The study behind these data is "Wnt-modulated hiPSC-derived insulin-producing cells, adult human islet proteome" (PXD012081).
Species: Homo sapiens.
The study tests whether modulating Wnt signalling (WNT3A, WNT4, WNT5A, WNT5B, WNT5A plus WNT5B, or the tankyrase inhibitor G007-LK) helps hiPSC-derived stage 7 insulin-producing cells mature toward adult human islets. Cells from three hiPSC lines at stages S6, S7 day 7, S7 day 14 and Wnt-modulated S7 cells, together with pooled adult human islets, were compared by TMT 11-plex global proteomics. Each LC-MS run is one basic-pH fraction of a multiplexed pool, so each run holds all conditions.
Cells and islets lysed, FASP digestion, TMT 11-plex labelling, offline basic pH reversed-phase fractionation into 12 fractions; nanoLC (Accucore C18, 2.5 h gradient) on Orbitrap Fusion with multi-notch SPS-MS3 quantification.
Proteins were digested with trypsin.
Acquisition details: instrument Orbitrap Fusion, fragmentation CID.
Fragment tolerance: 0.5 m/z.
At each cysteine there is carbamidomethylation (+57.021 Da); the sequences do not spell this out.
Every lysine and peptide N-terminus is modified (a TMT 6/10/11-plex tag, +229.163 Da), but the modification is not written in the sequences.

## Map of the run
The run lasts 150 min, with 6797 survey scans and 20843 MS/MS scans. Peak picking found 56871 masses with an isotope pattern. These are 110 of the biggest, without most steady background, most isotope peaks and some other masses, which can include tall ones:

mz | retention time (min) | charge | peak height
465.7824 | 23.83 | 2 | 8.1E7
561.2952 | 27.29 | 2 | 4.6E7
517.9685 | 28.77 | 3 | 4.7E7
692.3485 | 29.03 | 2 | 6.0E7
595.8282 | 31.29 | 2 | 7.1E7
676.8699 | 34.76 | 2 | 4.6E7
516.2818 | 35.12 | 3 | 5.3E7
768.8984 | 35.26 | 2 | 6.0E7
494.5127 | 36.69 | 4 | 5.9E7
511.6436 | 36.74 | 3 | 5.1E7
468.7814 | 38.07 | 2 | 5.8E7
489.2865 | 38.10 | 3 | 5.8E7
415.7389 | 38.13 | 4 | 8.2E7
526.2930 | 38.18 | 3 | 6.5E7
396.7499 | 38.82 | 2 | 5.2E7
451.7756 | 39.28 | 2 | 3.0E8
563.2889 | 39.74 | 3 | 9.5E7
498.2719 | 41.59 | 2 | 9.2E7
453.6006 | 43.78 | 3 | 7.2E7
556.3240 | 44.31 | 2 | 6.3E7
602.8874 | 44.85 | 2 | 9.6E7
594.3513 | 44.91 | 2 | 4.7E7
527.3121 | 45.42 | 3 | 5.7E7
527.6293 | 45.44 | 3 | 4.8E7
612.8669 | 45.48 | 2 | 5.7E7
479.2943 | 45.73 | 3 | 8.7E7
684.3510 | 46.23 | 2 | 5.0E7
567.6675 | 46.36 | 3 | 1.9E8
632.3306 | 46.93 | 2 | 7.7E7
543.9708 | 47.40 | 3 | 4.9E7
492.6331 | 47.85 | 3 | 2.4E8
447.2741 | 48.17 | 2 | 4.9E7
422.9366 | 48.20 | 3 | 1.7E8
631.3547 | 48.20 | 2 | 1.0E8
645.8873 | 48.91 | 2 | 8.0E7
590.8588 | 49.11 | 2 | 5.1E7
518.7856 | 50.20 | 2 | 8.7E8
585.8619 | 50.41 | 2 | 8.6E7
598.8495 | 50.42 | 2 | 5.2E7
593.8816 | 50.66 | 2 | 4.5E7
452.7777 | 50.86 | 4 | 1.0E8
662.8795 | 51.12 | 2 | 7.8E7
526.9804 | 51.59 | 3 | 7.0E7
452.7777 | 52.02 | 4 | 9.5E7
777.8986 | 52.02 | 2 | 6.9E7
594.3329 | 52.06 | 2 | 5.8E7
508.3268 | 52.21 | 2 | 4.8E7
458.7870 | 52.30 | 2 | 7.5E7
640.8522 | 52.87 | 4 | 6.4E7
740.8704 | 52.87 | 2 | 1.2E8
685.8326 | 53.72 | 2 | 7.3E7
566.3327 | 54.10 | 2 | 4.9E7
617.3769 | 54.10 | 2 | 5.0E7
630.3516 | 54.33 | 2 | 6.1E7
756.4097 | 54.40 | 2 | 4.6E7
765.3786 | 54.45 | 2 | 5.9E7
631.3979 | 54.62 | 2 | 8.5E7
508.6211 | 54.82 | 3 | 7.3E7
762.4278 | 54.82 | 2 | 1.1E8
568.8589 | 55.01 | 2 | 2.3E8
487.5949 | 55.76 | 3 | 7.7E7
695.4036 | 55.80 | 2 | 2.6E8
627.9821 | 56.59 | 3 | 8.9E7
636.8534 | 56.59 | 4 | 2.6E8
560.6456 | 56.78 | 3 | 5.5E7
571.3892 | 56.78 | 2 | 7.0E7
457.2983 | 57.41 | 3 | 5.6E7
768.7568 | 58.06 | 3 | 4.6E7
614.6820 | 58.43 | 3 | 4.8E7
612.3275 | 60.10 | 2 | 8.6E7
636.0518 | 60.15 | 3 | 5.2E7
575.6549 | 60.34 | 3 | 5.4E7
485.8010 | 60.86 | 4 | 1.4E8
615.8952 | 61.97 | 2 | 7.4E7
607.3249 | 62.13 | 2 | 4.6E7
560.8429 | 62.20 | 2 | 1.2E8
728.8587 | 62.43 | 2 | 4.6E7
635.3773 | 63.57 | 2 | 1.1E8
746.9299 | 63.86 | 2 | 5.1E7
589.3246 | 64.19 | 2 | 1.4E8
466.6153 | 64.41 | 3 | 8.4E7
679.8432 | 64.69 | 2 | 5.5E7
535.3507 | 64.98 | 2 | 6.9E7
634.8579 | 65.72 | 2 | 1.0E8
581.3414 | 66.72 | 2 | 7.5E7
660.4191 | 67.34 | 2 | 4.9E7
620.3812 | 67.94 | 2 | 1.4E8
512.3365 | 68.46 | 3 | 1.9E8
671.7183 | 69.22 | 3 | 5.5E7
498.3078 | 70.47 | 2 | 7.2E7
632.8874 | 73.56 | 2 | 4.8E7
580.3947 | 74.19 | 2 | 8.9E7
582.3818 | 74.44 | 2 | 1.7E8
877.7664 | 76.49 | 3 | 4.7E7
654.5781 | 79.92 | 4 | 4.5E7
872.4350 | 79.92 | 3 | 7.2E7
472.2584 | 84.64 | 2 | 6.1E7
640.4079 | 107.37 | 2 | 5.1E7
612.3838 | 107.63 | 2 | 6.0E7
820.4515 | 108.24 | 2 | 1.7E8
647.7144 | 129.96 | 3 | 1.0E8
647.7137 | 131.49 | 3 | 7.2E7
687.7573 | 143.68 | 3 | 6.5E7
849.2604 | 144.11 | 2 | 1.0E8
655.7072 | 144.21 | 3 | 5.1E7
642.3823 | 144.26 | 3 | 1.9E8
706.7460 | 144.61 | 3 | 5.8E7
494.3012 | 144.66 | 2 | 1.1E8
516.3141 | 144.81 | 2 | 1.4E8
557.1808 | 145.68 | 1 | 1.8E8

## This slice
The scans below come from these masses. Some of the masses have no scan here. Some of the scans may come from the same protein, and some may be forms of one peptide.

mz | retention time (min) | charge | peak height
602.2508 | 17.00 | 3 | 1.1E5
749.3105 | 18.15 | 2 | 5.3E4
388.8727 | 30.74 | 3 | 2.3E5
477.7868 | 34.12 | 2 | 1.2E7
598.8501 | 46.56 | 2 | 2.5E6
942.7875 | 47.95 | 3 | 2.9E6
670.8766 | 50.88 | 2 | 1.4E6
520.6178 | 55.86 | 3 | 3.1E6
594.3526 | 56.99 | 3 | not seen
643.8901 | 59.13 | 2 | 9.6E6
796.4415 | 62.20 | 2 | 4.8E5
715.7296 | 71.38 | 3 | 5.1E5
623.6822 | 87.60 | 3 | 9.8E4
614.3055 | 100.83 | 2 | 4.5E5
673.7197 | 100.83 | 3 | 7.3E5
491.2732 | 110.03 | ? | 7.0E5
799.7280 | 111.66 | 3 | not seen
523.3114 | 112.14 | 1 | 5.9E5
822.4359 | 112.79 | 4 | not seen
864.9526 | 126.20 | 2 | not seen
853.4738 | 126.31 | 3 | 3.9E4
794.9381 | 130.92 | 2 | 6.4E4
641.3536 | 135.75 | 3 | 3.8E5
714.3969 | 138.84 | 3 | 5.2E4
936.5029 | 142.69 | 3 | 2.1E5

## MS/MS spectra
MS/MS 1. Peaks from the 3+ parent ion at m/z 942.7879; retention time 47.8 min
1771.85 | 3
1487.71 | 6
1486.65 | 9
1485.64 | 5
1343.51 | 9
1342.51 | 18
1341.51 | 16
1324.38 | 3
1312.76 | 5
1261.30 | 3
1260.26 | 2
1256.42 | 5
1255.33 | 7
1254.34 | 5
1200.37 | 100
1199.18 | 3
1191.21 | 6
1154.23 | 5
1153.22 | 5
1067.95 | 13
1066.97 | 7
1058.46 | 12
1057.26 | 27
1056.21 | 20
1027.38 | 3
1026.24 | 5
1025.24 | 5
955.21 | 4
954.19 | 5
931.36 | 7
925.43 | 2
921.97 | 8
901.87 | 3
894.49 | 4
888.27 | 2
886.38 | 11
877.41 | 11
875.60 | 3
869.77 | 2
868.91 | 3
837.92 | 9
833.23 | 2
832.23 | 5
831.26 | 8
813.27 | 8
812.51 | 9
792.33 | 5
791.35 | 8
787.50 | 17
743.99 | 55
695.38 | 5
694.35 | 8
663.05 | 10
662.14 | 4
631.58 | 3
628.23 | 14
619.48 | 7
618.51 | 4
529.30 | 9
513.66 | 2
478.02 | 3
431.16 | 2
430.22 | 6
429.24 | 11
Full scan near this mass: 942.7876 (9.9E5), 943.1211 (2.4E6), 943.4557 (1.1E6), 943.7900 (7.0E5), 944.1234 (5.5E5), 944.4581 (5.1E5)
Matched peaks: [(429.24, "y4+"), (529.30, "a3+"), (628.23, "b4+"), (694.35, "y7+"), (695.38, "y7+ M+1"), (791.35, "b5+"), (792.33, "b5+ M+1"), (812.51, "b13++"), (831.26, "y8+"), (877.41, "b14-NH3++ or b14-H2O++"), (886.38, "b14++"), (925.43, "b15-H2O++"), (1056.21, "y10+"), (1066.97, "b17++"), (1341.51, "b10+"), (1485.64, "y14+")]
Shortlist:
- QQAAYYAQTSPQGM(+15.99)PQHPPAPQGQ (prob. 99%)
Protein: Far upstream element-binding protein 1 (FUBP1, Q96AE4)

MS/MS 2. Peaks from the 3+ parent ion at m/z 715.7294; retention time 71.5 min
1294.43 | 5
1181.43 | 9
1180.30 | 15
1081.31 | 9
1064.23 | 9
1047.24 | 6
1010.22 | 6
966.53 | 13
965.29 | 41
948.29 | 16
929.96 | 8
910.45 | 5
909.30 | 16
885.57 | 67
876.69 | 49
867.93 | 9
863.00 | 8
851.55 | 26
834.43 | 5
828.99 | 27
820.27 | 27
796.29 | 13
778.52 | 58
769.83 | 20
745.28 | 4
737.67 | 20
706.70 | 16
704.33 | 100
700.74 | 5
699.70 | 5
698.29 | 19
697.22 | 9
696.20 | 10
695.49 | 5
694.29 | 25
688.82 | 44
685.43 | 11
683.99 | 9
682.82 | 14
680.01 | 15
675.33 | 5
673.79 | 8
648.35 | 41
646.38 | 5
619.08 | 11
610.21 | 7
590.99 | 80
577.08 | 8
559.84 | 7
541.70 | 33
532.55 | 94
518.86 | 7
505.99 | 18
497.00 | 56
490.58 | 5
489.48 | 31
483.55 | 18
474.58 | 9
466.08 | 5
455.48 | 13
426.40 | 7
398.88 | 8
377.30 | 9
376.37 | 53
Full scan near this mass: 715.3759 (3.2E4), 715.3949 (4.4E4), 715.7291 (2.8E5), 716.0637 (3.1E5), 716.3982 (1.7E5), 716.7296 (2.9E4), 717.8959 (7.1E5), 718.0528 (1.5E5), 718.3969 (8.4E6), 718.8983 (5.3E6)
Matched peaks: [(376.37, "y1+"), (377.30, "y1+ M+1"), (398.88, "b5++"), (426.40, "y5++"), (455.48, "b6++"), (483.55, "y6++"), (489.48, "y2+"), (490.58, "y2+ M+1"), (497.00, "b7-H2O++"), (505.99, "b7++"), (532.55, "b8-H2O++ or y7++"), (541.70, "b8++"), (590.99, "b9++"), (619.08, "y9++"), (648.35, "b10++"), (675.33, "y10++"), (696.20, "b11-H2O++"), (737.67, "y4+"), (778.52, "b12++"), (796.29, "b5+"), (828.99, "b13++"), (834.43, "y5-NH3+"), (851.55, "y5+"), (876.69, "b14-H2O++"), (885.57, "b14++")]
Shortlist:
- HDNTVITAVNNM(+15.99)TLK (prob. 99%)
Protein: PH-interacting protein (PHIP, Q8WWQ0)

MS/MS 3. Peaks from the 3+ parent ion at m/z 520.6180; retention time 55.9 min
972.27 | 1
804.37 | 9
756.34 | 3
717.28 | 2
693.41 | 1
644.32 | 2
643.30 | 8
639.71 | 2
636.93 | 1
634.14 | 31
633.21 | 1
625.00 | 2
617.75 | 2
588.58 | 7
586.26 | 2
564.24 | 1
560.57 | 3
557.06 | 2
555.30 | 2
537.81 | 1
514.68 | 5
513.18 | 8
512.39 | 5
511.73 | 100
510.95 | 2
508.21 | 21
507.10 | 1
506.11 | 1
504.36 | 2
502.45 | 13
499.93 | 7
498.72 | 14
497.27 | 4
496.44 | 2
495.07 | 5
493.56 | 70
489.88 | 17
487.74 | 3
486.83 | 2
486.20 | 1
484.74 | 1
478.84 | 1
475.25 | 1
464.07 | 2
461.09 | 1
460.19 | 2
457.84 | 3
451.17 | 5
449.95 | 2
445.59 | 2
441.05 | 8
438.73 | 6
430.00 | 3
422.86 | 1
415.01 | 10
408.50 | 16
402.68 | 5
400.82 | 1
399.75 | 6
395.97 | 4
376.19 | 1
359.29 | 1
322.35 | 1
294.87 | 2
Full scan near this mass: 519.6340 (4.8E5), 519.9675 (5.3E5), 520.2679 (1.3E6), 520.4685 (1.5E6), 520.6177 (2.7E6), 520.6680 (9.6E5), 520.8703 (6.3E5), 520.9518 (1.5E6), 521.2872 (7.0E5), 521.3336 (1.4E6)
Matched peaks: [(402.68, "y6++"), (451.17, "y3+"), (487.74, "y8++"), (555.30, "b8++"), (586.26, "b3+"), (643.30, "b4+"), (644.32, "b4+ M+1"), (756.34, "b5+"), (804.37, "y6+")]
Shortlist:
- EVQGISEHYLR (prob. 90%)
Protein: 5'-3' exoribonuclease 1 (XRN1, Q8IZH2)

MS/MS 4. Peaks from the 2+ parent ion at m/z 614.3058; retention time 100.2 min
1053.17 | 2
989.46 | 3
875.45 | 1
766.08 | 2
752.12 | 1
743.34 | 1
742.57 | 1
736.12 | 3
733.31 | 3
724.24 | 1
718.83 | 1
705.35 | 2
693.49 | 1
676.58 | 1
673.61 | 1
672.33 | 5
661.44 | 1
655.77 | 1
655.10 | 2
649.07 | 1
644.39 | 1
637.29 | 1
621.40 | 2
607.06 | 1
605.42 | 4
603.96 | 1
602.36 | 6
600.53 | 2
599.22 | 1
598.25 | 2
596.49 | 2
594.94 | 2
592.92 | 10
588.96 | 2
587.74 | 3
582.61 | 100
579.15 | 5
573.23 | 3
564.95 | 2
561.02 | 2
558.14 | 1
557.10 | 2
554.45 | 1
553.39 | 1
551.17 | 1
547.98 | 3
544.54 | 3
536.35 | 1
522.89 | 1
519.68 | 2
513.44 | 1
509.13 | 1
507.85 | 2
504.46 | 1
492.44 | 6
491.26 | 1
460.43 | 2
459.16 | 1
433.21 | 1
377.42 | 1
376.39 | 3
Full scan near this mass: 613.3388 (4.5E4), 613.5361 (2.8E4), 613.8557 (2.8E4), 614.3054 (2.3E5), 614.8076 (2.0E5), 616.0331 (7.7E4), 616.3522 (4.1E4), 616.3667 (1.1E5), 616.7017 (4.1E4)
Matched peaks: [(736.12, "y5+"), (1053.17, "b6+")]
Shortlist:
- FDM(+15.99)IWDR (prob. 90%)
Protein: Thiopurine S-methyltransferase (TPMT, P51580)

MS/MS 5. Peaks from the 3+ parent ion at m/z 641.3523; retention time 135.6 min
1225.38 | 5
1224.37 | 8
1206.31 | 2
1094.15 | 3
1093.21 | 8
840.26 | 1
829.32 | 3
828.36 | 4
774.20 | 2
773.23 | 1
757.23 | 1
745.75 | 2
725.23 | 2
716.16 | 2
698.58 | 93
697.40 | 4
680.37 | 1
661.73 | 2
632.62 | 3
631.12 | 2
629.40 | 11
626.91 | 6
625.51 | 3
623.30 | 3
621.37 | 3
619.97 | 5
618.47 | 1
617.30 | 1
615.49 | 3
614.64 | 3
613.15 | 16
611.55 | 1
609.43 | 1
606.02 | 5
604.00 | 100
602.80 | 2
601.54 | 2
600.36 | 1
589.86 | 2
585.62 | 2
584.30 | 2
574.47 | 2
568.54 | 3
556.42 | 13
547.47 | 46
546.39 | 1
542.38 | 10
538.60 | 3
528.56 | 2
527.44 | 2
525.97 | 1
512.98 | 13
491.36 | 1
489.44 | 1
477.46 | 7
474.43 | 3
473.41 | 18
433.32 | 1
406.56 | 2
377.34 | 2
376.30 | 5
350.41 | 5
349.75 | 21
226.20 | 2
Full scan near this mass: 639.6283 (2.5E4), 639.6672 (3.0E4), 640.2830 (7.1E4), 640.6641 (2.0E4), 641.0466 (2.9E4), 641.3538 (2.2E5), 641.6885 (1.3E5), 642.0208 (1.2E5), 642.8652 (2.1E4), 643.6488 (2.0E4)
Matched peaks: [(349.75, "y4++"), (376.30, "y1+"), (377.34, "y1+ M+1"), (406.56, "y5++"), (473.41, "y2+"), (474.43, "y2+ M+1"), (512.98, "b7++"), (547.47, "b8-H2O++"), (556.42, "b8++"), (604.00, "b9-H2O++"), (613.15, "b9++"), (615.49, "y9++"), (698.58, "y4+")]
Shortlist:
- CSSEFLASLPQPK (prob. 99%)
Protein: Sedoheptulokinase (SHPK, Q9UHJ6)

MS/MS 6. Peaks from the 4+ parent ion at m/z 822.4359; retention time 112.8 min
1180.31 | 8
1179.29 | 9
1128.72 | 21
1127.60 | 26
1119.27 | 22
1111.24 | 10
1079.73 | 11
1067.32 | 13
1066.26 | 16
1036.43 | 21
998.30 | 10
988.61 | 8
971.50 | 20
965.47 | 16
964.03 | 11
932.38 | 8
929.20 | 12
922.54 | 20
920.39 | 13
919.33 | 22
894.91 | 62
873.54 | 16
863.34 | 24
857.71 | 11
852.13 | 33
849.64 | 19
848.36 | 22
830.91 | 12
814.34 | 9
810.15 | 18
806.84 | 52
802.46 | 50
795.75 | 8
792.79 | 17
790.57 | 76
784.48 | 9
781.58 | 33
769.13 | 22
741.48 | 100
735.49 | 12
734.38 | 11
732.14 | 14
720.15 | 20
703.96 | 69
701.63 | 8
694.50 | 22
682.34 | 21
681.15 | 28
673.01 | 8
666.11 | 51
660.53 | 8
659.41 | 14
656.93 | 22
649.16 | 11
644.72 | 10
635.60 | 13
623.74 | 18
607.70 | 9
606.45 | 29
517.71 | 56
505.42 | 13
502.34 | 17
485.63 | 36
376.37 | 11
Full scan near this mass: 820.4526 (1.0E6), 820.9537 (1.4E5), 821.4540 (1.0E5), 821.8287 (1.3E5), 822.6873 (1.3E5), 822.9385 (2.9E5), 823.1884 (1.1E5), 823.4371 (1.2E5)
Matched peaks: [(376.37, "y1+"), (505.42, "y2+"), (517.71, "b5++"), (606.45, "y3+"), (734.38, "y4+"), (790.57, "y18+++"), (848.36, "y5+"), (849.64, "b11++"), (852.13, "b18+++"), (919.33, "y6+"), (920.39, "y6+ M+1"), (964.03, "y14++"), (998.30, "b13++"), (1111.24, "b15++"), (1127.60, "y17++")]
Shortlist:
- AIM(+15.99)KDPDDHTVCHLLFANQTEK (prob. 99%)
Protein: NADH-cytochrome b5 reductase 3 (CYB5R3, P00387)

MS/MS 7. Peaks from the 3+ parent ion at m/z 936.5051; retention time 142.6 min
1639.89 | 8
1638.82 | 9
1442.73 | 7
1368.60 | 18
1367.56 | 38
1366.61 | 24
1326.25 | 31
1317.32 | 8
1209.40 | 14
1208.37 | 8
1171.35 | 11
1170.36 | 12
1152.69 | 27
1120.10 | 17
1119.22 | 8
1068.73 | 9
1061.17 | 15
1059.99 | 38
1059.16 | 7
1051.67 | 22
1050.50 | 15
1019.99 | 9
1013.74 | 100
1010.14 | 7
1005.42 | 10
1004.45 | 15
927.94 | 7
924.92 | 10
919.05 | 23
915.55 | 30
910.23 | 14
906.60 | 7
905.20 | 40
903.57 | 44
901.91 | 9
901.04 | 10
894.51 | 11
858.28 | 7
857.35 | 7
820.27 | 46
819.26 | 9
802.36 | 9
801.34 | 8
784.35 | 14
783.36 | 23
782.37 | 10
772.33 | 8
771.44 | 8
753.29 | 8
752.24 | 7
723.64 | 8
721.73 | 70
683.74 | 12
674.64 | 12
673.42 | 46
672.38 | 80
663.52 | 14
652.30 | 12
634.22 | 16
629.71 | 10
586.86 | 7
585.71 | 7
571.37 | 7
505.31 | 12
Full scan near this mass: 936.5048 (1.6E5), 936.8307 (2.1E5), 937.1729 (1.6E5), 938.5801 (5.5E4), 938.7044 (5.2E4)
Matched peaks: [(585.71, "y9++"), (672.38, "y4+"), (673.42, "y4+ M+1"), (683.74, "b11++"), (721.73, "y12++"), (753.29, "y5-H2O+"), (771.44, "y5+"), (819.26, "b14++"), (858.28, "y6+"), (1004.45, "b7+"), (1005.42, "b7+ M+1"), (1010.14, "b18-H2O++"), (1068.73, "b19++"), (1152.69, "b21++"), (1170.36, "y9+"), (1171.35, "y9+ M+1"), (1208.37, "b9+"), (1366.61, "b11+")]
Shortlist:
- VIAVNDYGFGTPSSPSQSVPAQK (prob. 90%)
Protein: Protein sidekick-2 (SDK2, Q58EX2)

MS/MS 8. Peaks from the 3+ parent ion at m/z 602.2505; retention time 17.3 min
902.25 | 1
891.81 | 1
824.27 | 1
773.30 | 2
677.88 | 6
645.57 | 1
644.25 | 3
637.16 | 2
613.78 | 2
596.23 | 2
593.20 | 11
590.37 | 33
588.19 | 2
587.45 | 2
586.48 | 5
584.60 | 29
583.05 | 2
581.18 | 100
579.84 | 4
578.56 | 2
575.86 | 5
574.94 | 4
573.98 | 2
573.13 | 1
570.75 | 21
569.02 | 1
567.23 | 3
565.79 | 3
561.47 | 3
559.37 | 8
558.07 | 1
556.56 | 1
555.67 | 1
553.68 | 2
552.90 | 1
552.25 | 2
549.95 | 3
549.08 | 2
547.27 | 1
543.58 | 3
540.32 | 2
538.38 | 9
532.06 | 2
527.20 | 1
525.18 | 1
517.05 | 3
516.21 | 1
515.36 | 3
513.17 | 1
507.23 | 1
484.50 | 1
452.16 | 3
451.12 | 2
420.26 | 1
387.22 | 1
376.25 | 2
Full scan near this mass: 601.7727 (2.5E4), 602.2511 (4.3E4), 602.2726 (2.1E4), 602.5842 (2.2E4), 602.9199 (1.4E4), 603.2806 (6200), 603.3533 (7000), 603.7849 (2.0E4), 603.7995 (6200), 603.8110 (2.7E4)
Matched peaks: [(515.36, "b3+"), (516.21, "b3+ M+1"), (581.18, "y9++"), (584.60, "b8++"), (637.16, "y5+"), (644.25, "b4+"), (677.88, "b10++"), (773.30, "b5+")]
Shortlist:
- GVEEEEEDGEM(+15.99)RE, carrying a sodium ion in place of a proton (+21.982 Da) at an undetermined site (prob. 90%)
Protein: Small nuclear ribonucleoprotein F (SNRPF, P62306)

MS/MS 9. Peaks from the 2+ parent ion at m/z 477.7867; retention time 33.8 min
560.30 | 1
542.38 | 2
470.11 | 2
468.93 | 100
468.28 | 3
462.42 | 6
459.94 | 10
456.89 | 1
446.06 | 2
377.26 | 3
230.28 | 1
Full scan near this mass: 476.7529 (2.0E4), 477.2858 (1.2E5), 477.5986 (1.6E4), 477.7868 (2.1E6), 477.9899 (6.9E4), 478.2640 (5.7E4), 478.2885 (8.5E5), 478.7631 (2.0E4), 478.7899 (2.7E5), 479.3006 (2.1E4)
Matched peaks: no assignments
Shortlist: unidentified

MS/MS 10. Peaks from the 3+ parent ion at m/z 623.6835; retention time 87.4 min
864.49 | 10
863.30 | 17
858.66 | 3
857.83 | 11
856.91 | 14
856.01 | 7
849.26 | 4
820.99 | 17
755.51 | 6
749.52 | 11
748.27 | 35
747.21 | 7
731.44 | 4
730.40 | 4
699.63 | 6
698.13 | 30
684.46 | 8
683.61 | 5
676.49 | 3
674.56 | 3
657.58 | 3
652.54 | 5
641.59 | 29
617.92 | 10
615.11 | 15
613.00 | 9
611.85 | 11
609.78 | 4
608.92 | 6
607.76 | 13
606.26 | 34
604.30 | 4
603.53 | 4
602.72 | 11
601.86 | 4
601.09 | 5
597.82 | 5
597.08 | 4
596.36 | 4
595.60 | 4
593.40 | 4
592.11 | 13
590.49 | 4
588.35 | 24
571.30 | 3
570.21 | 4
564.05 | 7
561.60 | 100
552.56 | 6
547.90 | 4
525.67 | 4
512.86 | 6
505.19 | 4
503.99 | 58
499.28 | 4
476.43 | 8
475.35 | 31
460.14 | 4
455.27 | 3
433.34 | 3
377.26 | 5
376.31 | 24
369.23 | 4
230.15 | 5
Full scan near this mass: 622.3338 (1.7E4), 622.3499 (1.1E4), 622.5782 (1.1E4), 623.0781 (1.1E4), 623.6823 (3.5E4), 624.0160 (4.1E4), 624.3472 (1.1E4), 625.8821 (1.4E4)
Matched peaks: [(376.31, "y1+"), (377.26, "y1+ M+1"), (475.35, "y2+"), (476.43, "y2+ M+1"), (499.28, "b2+"), (503.99, "b7++"), (561.60, "y8++ or b8++"), (588.35, "y3+"), (617.92, "p-H2O+++"), (641.59, "b9++"), (698.13, "b10++"), (748.27, "y4+"), (863.30, "y5+"), (864.49, "y5+ M+1")]
Shortlist:
- RIFTGSDDCLVK (prob. 98%)
Protein: PH-interacting protein (PHIP, Q8WWQ0) (or a close relative)

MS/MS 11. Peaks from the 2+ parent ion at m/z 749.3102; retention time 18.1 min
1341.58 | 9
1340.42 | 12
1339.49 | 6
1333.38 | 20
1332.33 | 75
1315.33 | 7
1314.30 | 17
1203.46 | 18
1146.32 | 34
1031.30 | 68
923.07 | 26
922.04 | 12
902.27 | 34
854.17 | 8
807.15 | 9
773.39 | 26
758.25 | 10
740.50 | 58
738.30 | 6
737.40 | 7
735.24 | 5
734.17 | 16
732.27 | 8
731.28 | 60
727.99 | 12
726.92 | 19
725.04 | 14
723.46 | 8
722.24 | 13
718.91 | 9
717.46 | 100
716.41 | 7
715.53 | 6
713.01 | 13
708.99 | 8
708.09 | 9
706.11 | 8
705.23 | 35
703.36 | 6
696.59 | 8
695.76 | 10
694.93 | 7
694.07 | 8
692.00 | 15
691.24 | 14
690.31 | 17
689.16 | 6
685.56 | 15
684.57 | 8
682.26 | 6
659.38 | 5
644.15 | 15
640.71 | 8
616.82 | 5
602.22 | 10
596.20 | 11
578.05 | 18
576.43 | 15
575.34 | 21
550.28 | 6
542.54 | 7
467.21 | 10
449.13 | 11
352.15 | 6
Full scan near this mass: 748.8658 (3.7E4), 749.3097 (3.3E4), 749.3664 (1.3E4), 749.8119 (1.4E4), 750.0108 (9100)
Matched peaks: [(352.15, "y3+"), (578.05, "y5-H2O+"), (644.15, "b4+"), (725.04, "y6+"), (740.50, "p-H2O++"), (854.17, "y7+"), (902.27, "b6+"), (1031.30, "b7+"), (1146.32, "b8+"), (1203.46, "b9+"), (1314.30, "b10-H2O+"), (1315.33, "b10-H2O+ M+1"), (1332.33, "b10+"), (1333.38, "b10+ M+1")]
Shortlist:
- GVEEEEEDGEM(+15.99) (prob. 99%)
Protein: Small nuclear ribonucleoprotein F (SNRPF, P62306)

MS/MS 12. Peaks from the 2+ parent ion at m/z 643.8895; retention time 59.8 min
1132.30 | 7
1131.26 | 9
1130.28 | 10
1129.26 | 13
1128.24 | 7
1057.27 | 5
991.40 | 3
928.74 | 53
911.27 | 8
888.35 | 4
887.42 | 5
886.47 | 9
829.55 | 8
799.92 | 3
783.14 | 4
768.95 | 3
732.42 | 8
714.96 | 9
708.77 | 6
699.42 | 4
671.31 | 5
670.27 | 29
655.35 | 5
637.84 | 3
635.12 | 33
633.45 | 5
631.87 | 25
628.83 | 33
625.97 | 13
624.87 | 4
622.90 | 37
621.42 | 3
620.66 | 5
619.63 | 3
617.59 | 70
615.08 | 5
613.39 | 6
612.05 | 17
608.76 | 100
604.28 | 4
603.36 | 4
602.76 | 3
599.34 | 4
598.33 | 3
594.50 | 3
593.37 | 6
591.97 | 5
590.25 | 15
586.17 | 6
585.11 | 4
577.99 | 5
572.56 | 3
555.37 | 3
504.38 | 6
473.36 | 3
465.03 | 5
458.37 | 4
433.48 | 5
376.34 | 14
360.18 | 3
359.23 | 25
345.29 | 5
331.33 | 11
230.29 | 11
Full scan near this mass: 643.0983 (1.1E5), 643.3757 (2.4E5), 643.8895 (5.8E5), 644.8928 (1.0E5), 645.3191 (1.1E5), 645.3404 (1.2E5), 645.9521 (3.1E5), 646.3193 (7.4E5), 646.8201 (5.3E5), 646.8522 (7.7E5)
Matched peaks: [(331.33, "a1+"), (359.23, "b1+"), (360.18, "b1+ M+1"), (376.34, "y1+"), (504.38, "y2+"), (555.37, "b3+"), (599.34, "y3-H2O+"), (617.59, "y3+"), (635.12, "p-H2O++"), (670.27, "b4+"), (671.31, "b4+ M+1"), (732.42, "y4+"), (928.74, "y6+")]
Shortlist:
- EPVDLQK (prob. 95%)
Protein: Zinc finger protein 148 (ZNF148, Q9UQR1)

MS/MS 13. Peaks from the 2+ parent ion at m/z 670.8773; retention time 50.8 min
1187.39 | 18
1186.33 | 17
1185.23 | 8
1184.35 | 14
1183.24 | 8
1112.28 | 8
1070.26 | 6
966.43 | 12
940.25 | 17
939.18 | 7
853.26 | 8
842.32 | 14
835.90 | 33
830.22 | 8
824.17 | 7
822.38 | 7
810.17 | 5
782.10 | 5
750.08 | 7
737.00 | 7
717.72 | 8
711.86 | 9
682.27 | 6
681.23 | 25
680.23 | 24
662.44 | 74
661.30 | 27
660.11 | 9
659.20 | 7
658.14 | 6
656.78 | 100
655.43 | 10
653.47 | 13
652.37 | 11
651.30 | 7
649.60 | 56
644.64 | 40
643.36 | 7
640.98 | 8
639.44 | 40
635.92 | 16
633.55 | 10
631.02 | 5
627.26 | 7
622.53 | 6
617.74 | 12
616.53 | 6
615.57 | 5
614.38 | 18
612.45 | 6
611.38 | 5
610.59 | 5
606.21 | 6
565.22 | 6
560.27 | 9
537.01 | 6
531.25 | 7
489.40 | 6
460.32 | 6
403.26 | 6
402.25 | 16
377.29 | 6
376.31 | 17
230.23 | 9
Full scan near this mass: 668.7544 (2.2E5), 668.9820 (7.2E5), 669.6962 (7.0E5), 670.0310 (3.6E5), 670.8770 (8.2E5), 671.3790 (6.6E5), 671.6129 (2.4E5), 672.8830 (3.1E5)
Matched peaks: [(376.31, "y1+"), (377.29, "y1+ M+1"), (402.25, "b2+"), (403.26, "b2+ M+1"), (489.40, "y2+"), (560.27, "y3+"), (565.22, "b3+"), (643.36, "y4-H2O+"), (652.37, "a4+"), (661.30, "y4+"), (680.23, "b4+")]
Shortlist:
- GDYDTALK (prob. 99%)
Protein: Tetratricopeptide repeat protein 28 (TTC28, Q96AY4)

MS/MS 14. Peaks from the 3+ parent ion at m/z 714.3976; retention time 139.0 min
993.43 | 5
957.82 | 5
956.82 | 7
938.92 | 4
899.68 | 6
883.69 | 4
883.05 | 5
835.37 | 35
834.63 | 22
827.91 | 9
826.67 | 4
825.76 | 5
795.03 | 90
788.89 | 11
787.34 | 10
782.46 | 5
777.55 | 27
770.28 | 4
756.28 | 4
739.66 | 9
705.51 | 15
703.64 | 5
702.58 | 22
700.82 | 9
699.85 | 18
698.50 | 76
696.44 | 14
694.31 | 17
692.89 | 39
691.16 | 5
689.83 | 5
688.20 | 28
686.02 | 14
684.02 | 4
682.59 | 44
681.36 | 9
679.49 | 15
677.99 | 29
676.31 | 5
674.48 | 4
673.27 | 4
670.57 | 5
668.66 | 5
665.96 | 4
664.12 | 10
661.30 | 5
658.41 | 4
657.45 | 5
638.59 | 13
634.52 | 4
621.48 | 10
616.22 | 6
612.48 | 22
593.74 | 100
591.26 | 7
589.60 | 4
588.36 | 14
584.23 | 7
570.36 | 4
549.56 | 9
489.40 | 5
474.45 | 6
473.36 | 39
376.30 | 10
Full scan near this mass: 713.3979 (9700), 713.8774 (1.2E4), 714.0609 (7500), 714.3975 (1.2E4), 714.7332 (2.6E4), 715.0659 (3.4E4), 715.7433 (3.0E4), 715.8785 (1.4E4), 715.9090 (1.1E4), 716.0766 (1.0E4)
Matched peaks: [(376.30, "y1+"), (473.36, "y2+"), (474.45, "y2+ M+1"), (549.56, "b9++ or y9-H2O++"), (570.36, "y3-H2O+"), (588.36, "y3+"), (612.48, "b11-H2O++"), (621.48, "b11++"), (677.99, "b12++"), (777.55, "b14++"), (787.34, "y5+"), (795.03, "y14++"), (835.37, "b15++")]
Shortlist:
- HADALAAFASGLAQDPK (prob. 95%)
Protein: Tetratricopeptide repeat protein 28 (TTC28, Q96AY4)

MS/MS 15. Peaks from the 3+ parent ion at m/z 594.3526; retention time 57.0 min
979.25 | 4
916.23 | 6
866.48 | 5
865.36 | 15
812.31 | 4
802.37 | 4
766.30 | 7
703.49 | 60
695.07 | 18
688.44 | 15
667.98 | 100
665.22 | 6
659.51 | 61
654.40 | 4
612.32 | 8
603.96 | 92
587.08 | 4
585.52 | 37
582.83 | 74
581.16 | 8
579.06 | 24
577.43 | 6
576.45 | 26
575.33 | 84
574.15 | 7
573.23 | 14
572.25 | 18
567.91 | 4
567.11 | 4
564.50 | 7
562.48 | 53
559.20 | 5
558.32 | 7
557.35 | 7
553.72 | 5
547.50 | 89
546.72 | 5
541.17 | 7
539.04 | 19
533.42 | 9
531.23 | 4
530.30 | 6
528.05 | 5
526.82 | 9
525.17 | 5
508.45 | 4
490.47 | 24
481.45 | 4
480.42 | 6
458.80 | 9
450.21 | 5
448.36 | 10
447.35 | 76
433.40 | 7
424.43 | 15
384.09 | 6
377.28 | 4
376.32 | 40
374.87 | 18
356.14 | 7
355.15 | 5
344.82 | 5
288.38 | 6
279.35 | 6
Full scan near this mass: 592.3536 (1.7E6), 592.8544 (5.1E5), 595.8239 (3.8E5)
Matched peaks: [(374.87, "b5-H2O++"), (376.32, "y1+"), (377.28, "y1+ M+1"), (424.43, "b6-H2O++"), (433.40, "b6++"), (447.35, "y2+"), (448.36, "y2+ M+1"), (458.80, "y6++"), (480.42, "b2+"), (490.47, "b7++"), (508.45, "y7++"), (547.50, "b8++"), (557.35, "y3-H2O+"), (558.32, "y3-NH3+"), (575.33, "y3+"), (576.45, "y3+ M+1"), (585.52, "y9-H2O++"), (603.96, "b9++"), (667.98, "b10++"), (688.44, "y4+"), (703.49, "b11++"), (865.36, "b6+"), (866.48, "b6+ M+1")]
Shortlist:
- HLNATVNNLQAK (prob. 99%)
Protein: Protein RUFY3 (RUFY3, Q7L099)

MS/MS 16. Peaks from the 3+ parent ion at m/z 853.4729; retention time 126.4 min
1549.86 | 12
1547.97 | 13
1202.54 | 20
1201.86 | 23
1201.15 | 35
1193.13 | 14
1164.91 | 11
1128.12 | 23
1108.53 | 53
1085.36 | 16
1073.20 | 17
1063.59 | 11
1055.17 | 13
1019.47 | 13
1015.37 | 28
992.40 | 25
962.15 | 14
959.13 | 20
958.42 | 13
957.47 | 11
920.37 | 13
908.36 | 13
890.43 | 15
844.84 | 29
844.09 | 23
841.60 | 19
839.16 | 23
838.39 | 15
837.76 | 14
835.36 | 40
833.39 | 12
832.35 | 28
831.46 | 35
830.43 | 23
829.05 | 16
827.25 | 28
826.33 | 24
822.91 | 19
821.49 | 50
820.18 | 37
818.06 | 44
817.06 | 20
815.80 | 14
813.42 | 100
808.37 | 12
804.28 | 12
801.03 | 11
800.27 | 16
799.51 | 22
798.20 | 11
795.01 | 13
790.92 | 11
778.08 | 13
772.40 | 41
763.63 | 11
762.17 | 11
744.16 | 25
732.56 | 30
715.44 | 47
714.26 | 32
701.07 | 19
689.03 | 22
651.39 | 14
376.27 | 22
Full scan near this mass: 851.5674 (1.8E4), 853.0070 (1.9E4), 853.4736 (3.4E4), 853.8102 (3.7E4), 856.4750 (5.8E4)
Matched peaks: [(715.44, "b9++"), (732.56, "y6+"), (744.16, "y11++"), (763.63, "b10-H2O++"), (772.40, "b10++"), (813.42, "y7-H2O+ or b6-NH3+"), (830.43, "b6+"), (831.46, "y7+"), (957.47, "b14++"), (1015.37, "y9+"), (1063.59, "b16++"), (1073.20, "y17++"), (1108.53, "y18++"), (1128.12, "b17++"), (1193.13, "b18++")]
Shortlist:
- IAASEEELKNPSVSLVEER (prob. 99%)
Protein: Carbohydrate sulfotransferase 1 (CHST1, O43916)

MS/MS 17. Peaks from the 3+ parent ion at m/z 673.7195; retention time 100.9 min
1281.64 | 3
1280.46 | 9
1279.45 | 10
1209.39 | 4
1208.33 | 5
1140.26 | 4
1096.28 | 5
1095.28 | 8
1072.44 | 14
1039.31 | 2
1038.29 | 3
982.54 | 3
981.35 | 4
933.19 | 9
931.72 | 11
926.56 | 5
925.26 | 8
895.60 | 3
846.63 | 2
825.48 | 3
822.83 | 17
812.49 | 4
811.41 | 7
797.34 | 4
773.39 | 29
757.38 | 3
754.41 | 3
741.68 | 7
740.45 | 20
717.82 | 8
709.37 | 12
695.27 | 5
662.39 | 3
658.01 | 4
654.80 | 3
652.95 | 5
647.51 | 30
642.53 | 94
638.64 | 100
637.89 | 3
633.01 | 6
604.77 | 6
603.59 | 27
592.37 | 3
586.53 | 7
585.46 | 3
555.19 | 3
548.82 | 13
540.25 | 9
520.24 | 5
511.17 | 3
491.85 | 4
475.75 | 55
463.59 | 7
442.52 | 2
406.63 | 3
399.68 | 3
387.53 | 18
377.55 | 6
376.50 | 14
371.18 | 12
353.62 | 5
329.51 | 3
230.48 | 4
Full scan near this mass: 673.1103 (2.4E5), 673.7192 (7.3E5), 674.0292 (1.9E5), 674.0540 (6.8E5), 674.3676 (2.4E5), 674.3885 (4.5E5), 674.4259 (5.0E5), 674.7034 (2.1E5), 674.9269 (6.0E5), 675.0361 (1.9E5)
Matched peaks: [(371.18, "y4++"), (376.50, "y1+"), (540.25, "b2+"), (603.59, "y3+ or y9-NH3++"), (709.37, "b10++"), (740.45, "y4+"), (773.39, "b11++"), (797.34, "b4+"), (811.41, "y5+"), (812.49, "y5+ M+1"), (822.83, "b12++"), (925.26, "b5+"), (1279.45, "b9+"), (1280.46, "b9+ M+1")]
Shortlist:
- FYEQQLGLAHQVK (prob. 99%)
Protein: Tetratricopeptide repeat protein 28 (TTC28, Q96AY4)

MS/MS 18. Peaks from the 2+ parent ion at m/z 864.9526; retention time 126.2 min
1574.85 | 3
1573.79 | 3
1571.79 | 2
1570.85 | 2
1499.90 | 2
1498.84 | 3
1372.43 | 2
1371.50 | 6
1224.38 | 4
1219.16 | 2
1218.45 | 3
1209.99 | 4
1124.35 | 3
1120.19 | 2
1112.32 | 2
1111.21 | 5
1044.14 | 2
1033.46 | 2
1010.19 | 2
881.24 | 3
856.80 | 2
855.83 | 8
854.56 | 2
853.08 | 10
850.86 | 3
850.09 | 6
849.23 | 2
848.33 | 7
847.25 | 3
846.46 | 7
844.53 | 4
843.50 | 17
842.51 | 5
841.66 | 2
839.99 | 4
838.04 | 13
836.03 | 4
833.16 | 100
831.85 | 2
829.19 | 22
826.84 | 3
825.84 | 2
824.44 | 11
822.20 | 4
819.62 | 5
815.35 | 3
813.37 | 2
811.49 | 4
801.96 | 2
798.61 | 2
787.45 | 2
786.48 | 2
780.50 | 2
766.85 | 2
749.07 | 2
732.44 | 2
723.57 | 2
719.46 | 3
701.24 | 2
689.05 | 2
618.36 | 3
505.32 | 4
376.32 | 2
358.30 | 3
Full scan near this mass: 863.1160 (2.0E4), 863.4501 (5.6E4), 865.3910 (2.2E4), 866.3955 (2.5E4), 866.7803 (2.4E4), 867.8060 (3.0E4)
Matched peaks: [(505.32, "b2+"), (618.36, "b3+"), (701.24, "b4-H2O+"), (719.46, "b4+"), (848.33, "b5+"), (849.23, "b5+ M+1"), (855.83, "p-H2O++"), (881.24, "y7+"), (1010.19, "y8+"), (1224.38, "y10+"), (1371.50, "y11+"), (1372.43, "y11+ M+1")]
Shortlist:
- QFLTEQCIASFR (prob. 90%)
Protein: Calcineurin-binding protein cabin-1 (CABIN1, Q9Y6J0)

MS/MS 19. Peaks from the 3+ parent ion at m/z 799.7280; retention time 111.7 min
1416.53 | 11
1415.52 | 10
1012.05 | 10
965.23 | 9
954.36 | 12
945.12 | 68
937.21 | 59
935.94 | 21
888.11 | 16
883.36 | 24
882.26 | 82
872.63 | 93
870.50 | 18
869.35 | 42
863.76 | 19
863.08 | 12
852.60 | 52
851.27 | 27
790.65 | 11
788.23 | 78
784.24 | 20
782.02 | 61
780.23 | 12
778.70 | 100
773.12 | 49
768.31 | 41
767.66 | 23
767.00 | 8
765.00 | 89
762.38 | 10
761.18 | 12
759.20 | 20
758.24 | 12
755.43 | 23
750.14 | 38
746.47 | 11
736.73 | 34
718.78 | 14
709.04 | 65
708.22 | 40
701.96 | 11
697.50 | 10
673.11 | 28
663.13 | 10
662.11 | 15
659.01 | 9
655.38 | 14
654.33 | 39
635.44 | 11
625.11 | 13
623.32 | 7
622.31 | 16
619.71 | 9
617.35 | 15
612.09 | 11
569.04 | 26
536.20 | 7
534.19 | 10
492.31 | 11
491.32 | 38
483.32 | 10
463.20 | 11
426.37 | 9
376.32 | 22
Matched peaks: [(376.32, "y1+"), (491.32, "y2+"), (492.31, "y2+ M+1"), (622.31, "b3+"), (623.32, "b3+ M+1"), (654.33, "y3+"), (655.38, "y3+ M+1"), (673.11, "b9++"), (708.22, "b10++"), (755.43, "y4+"), (758.24, "y11++"), (765.00, "b11++"), (869.35, "y5+"), (870.50, "y5+ M+1"), (872.63, "b13++"), (945.12, "b14-H2O++ or y14++"), (1415.52, "b10+")]
Shortlist:
- DYNPYPYSDAINTYDK (prob. 99%)
Protein: CLIP-associating protein 1 (CLASP1, Q7Z460)

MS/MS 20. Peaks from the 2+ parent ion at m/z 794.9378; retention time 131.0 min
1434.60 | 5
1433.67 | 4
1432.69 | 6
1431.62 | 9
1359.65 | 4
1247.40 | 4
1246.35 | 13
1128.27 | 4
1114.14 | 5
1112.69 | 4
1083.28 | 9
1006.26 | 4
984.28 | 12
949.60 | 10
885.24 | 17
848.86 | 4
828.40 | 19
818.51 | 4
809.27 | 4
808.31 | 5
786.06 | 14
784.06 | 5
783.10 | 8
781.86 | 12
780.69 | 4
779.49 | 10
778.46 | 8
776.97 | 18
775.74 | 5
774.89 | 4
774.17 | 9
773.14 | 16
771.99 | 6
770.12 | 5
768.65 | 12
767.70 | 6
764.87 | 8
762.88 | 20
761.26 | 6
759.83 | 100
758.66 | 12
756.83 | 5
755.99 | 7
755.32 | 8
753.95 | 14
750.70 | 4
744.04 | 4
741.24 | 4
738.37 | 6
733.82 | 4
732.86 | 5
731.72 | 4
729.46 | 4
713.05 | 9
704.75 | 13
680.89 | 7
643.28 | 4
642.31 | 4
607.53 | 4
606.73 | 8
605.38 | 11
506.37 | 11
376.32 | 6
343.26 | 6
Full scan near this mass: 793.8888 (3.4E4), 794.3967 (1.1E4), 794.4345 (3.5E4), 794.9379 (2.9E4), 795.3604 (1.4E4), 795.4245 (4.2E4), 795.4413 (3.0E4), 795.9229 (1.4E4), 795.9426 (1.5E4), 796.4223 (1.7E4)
Matched peaks: [(343.26, "b1+"), (506.37, "b2+"), (605.38, "b3+"), (761.26, "b5+"), (786.06, "p-H2O++"), (818.51, "b6+"), (828.40, "y7+"), (885.24, "y8+"), (984.28, "y9+"), (1083.28, "y10+"), (1246.35, "y11+"), (1247.40, "y11+ M+1")]
Shortlist:
- LYVVGGYFGTQR (prob. 99%)
Protein: Kelch-like protein 25 (KLHL25, Q9H0H3)

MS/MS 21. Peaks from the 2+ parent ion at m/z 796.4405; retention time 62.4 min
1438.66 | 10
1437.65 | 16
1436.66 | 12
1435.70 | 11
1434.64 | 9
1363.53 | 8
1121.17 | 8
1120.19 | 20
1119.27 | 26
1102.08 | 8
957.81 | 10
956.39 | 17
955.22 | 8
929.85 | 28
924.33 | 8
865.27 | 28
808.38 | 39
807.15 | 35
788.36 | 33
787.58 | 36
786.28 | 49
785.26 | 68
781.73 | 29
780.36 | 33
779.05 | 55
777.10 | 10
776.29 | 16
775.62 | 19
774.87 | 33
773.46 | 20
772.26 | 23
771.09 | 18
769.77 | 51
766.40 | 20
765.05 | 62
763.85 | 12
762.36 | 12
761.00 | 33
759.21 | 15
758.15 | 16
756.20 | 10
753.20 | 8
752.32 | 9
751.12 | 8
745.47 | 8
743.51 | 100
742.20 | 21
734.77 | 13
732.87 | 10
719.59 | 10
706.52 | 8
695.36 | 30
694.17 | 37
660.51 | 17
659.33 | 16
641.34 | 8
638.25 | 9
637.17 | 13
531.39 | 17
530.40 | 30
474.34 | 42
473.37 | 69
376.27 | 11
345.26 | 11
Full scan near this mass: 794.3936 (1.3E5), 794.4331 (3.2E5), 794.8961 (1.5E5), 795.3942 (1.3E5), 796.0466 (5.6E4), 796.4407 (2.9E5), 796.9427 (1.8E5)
Matched peaks: [(345.26, "b1+"), (376.27, "y1+"), (473.37, "y2+"), (637.17, "b3+"), (694.17, "b4+"), (785.26, "y5+"), (787.58, "p-H2O++"), (807.15, "b5+"), (955.22, "y7+"), (1119.27, "b8+"), (1120.19, "b8+ M+1")]
Shortlist:
- DEYGLPSQPK (prob. 99%)
Protein: 5'-3' exoribonuclease 1 (XRN1, Q8IZH2)

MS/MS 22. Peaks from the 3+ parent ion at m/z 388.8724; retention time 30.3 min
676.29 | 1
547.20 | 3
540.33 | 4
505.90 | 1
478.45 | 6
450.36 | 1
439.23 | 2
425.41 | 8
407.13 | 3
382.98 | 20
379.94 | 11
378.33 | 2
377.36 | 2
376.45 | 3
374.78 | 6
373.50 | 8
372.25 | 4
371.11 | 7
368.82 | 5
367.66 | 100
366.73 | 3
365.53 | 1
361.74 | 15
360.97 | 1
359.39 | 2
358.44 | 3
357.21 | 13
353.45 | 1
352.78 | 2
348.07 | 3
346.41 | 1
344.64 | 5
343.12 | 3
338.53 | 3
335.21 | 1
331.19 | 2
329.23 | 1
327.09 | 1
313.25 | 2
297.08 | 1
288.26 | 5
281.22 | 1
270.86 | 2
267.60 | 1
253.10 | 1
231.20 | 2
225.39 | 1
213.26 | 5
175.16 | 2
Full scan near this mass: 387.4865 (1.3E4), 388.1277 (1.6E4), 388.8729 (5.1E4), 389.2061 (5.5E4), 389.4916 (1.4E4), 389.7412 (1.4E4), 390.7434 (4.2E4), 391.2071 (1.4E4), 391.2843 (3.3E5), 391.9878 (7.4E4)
Matched peaks: [(213.26, "y3++"), (288.26, "y2+"), (361.74, "b4-H2O++"), (382.98, "p-H2O+++"), (425.41, "y3+"), (439.23, "b5++"), (478.45, "b2+"), (540.33, "y4+")]
Shortlist:
- TFM(+15.99)DHLR (prob. 99%)
Protein: E3 ubiquitin-protein ligase UBR2 (UBR2, Q8IWV8)

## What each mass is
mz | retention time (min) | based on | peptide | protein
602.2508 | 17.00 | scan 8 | GVEEEEEDGEM(+15.99)RE, carrying a sodium ion in place of a proton (+21.982 Da) at an undetermined site | SNRPF
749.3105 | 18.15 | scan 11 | GVEEEEEDGEM(+15.99) | SNRPF
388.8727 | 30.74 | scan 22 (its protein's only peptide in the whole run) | TFM(+15.99)DHLR | UBR2 (rests on one peptide)
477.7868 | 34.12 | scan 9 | unassigned | -
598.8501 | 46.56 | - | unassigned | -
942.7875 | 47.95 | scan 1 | QQAAYYAQTSPQGM(+15.99)PQHPPAPQGQ | FUBP1
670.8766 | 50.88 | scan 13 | GDYDTALK | TTC28
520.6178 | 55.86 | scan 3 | EVQGISEHYLR | XRN1
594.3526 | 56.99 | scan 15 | HLNATVNNLQAK | RUFY3
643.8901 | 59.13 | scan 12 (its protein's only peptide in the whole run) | EPVDLQK | ZNF148 (rests on one peptide)
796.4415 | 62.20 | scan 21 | DEYGLPSQPK | XRN1
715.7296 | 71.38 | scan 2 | HDNTVITAVNNM(+15.99)TLK | PHIP
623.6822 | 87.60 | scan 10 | RIFTGSDDCLVK | PHIP (or a close relative)
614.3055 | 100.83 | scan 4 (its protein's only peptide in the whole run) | FDM(+15.99)IWDR | TPMT (rests on one peptide)
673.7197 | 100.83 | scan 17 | FYEQQLGLAHQVK | TTC28
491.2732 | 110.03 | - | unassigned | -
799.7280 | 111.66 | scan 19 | DYNPYPYSDAINTYDK | CLASP1
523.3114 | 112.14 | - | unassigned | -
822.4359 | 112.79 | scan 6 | AIM(+15.99)KDPDDHTVCHLLFANQTEK | CYB5R3
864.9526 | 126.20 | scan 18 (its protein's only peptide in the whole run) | QFLTEQCIASFR | CABIN1 (rests on one peptide)
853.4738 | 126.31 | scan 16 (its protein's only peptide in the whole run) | IAASEEELKNPSVSLVEER | CHST1 (rests on one peptide)
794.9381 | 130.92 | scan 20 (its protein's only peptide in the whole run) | LYVVGGYFGTQR | KLHL25 (rests on one peptide)
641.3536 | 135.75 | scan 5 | CSSEFLASLPQPK | SHPK
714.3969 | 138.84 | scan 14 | HADALAAFASGLAQDPK | TTC28
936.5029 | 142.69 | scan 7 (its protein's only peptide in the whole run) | VIAVNDYGFGTPSSPSQSVPAQK | SDK2 (rests on one peptide)

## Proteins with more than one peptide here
- Scans 2 and 10: 2 peptides of PH-interacting protein (PHIP, Q8WWQ0). These scans cover residues 197-208 and 435-449 of its 1821 residues. 1 of the peptides could also come from a close relative.
- Scans 3 and 21: 2 peptides of 5'-3' exoribonuclease 1 (XRN1, Q8IZH2). These scans cover residues 773-783 and 1392-1401 of its 1706 residues.
- Scans 8 and 11: 2 peptides of Small nuclear ribonucleoprotein F (SNRPF, P62306). These scans cover residues 74-86 of its 86 residues.
- Scans 13, 14 and 17: 3 peptides of Tetratricopeptide repeat protein 28 (TTC28, Q96AY4). These scans cover residues 142-158, 488-495 and 736-748 of its 2481 residues.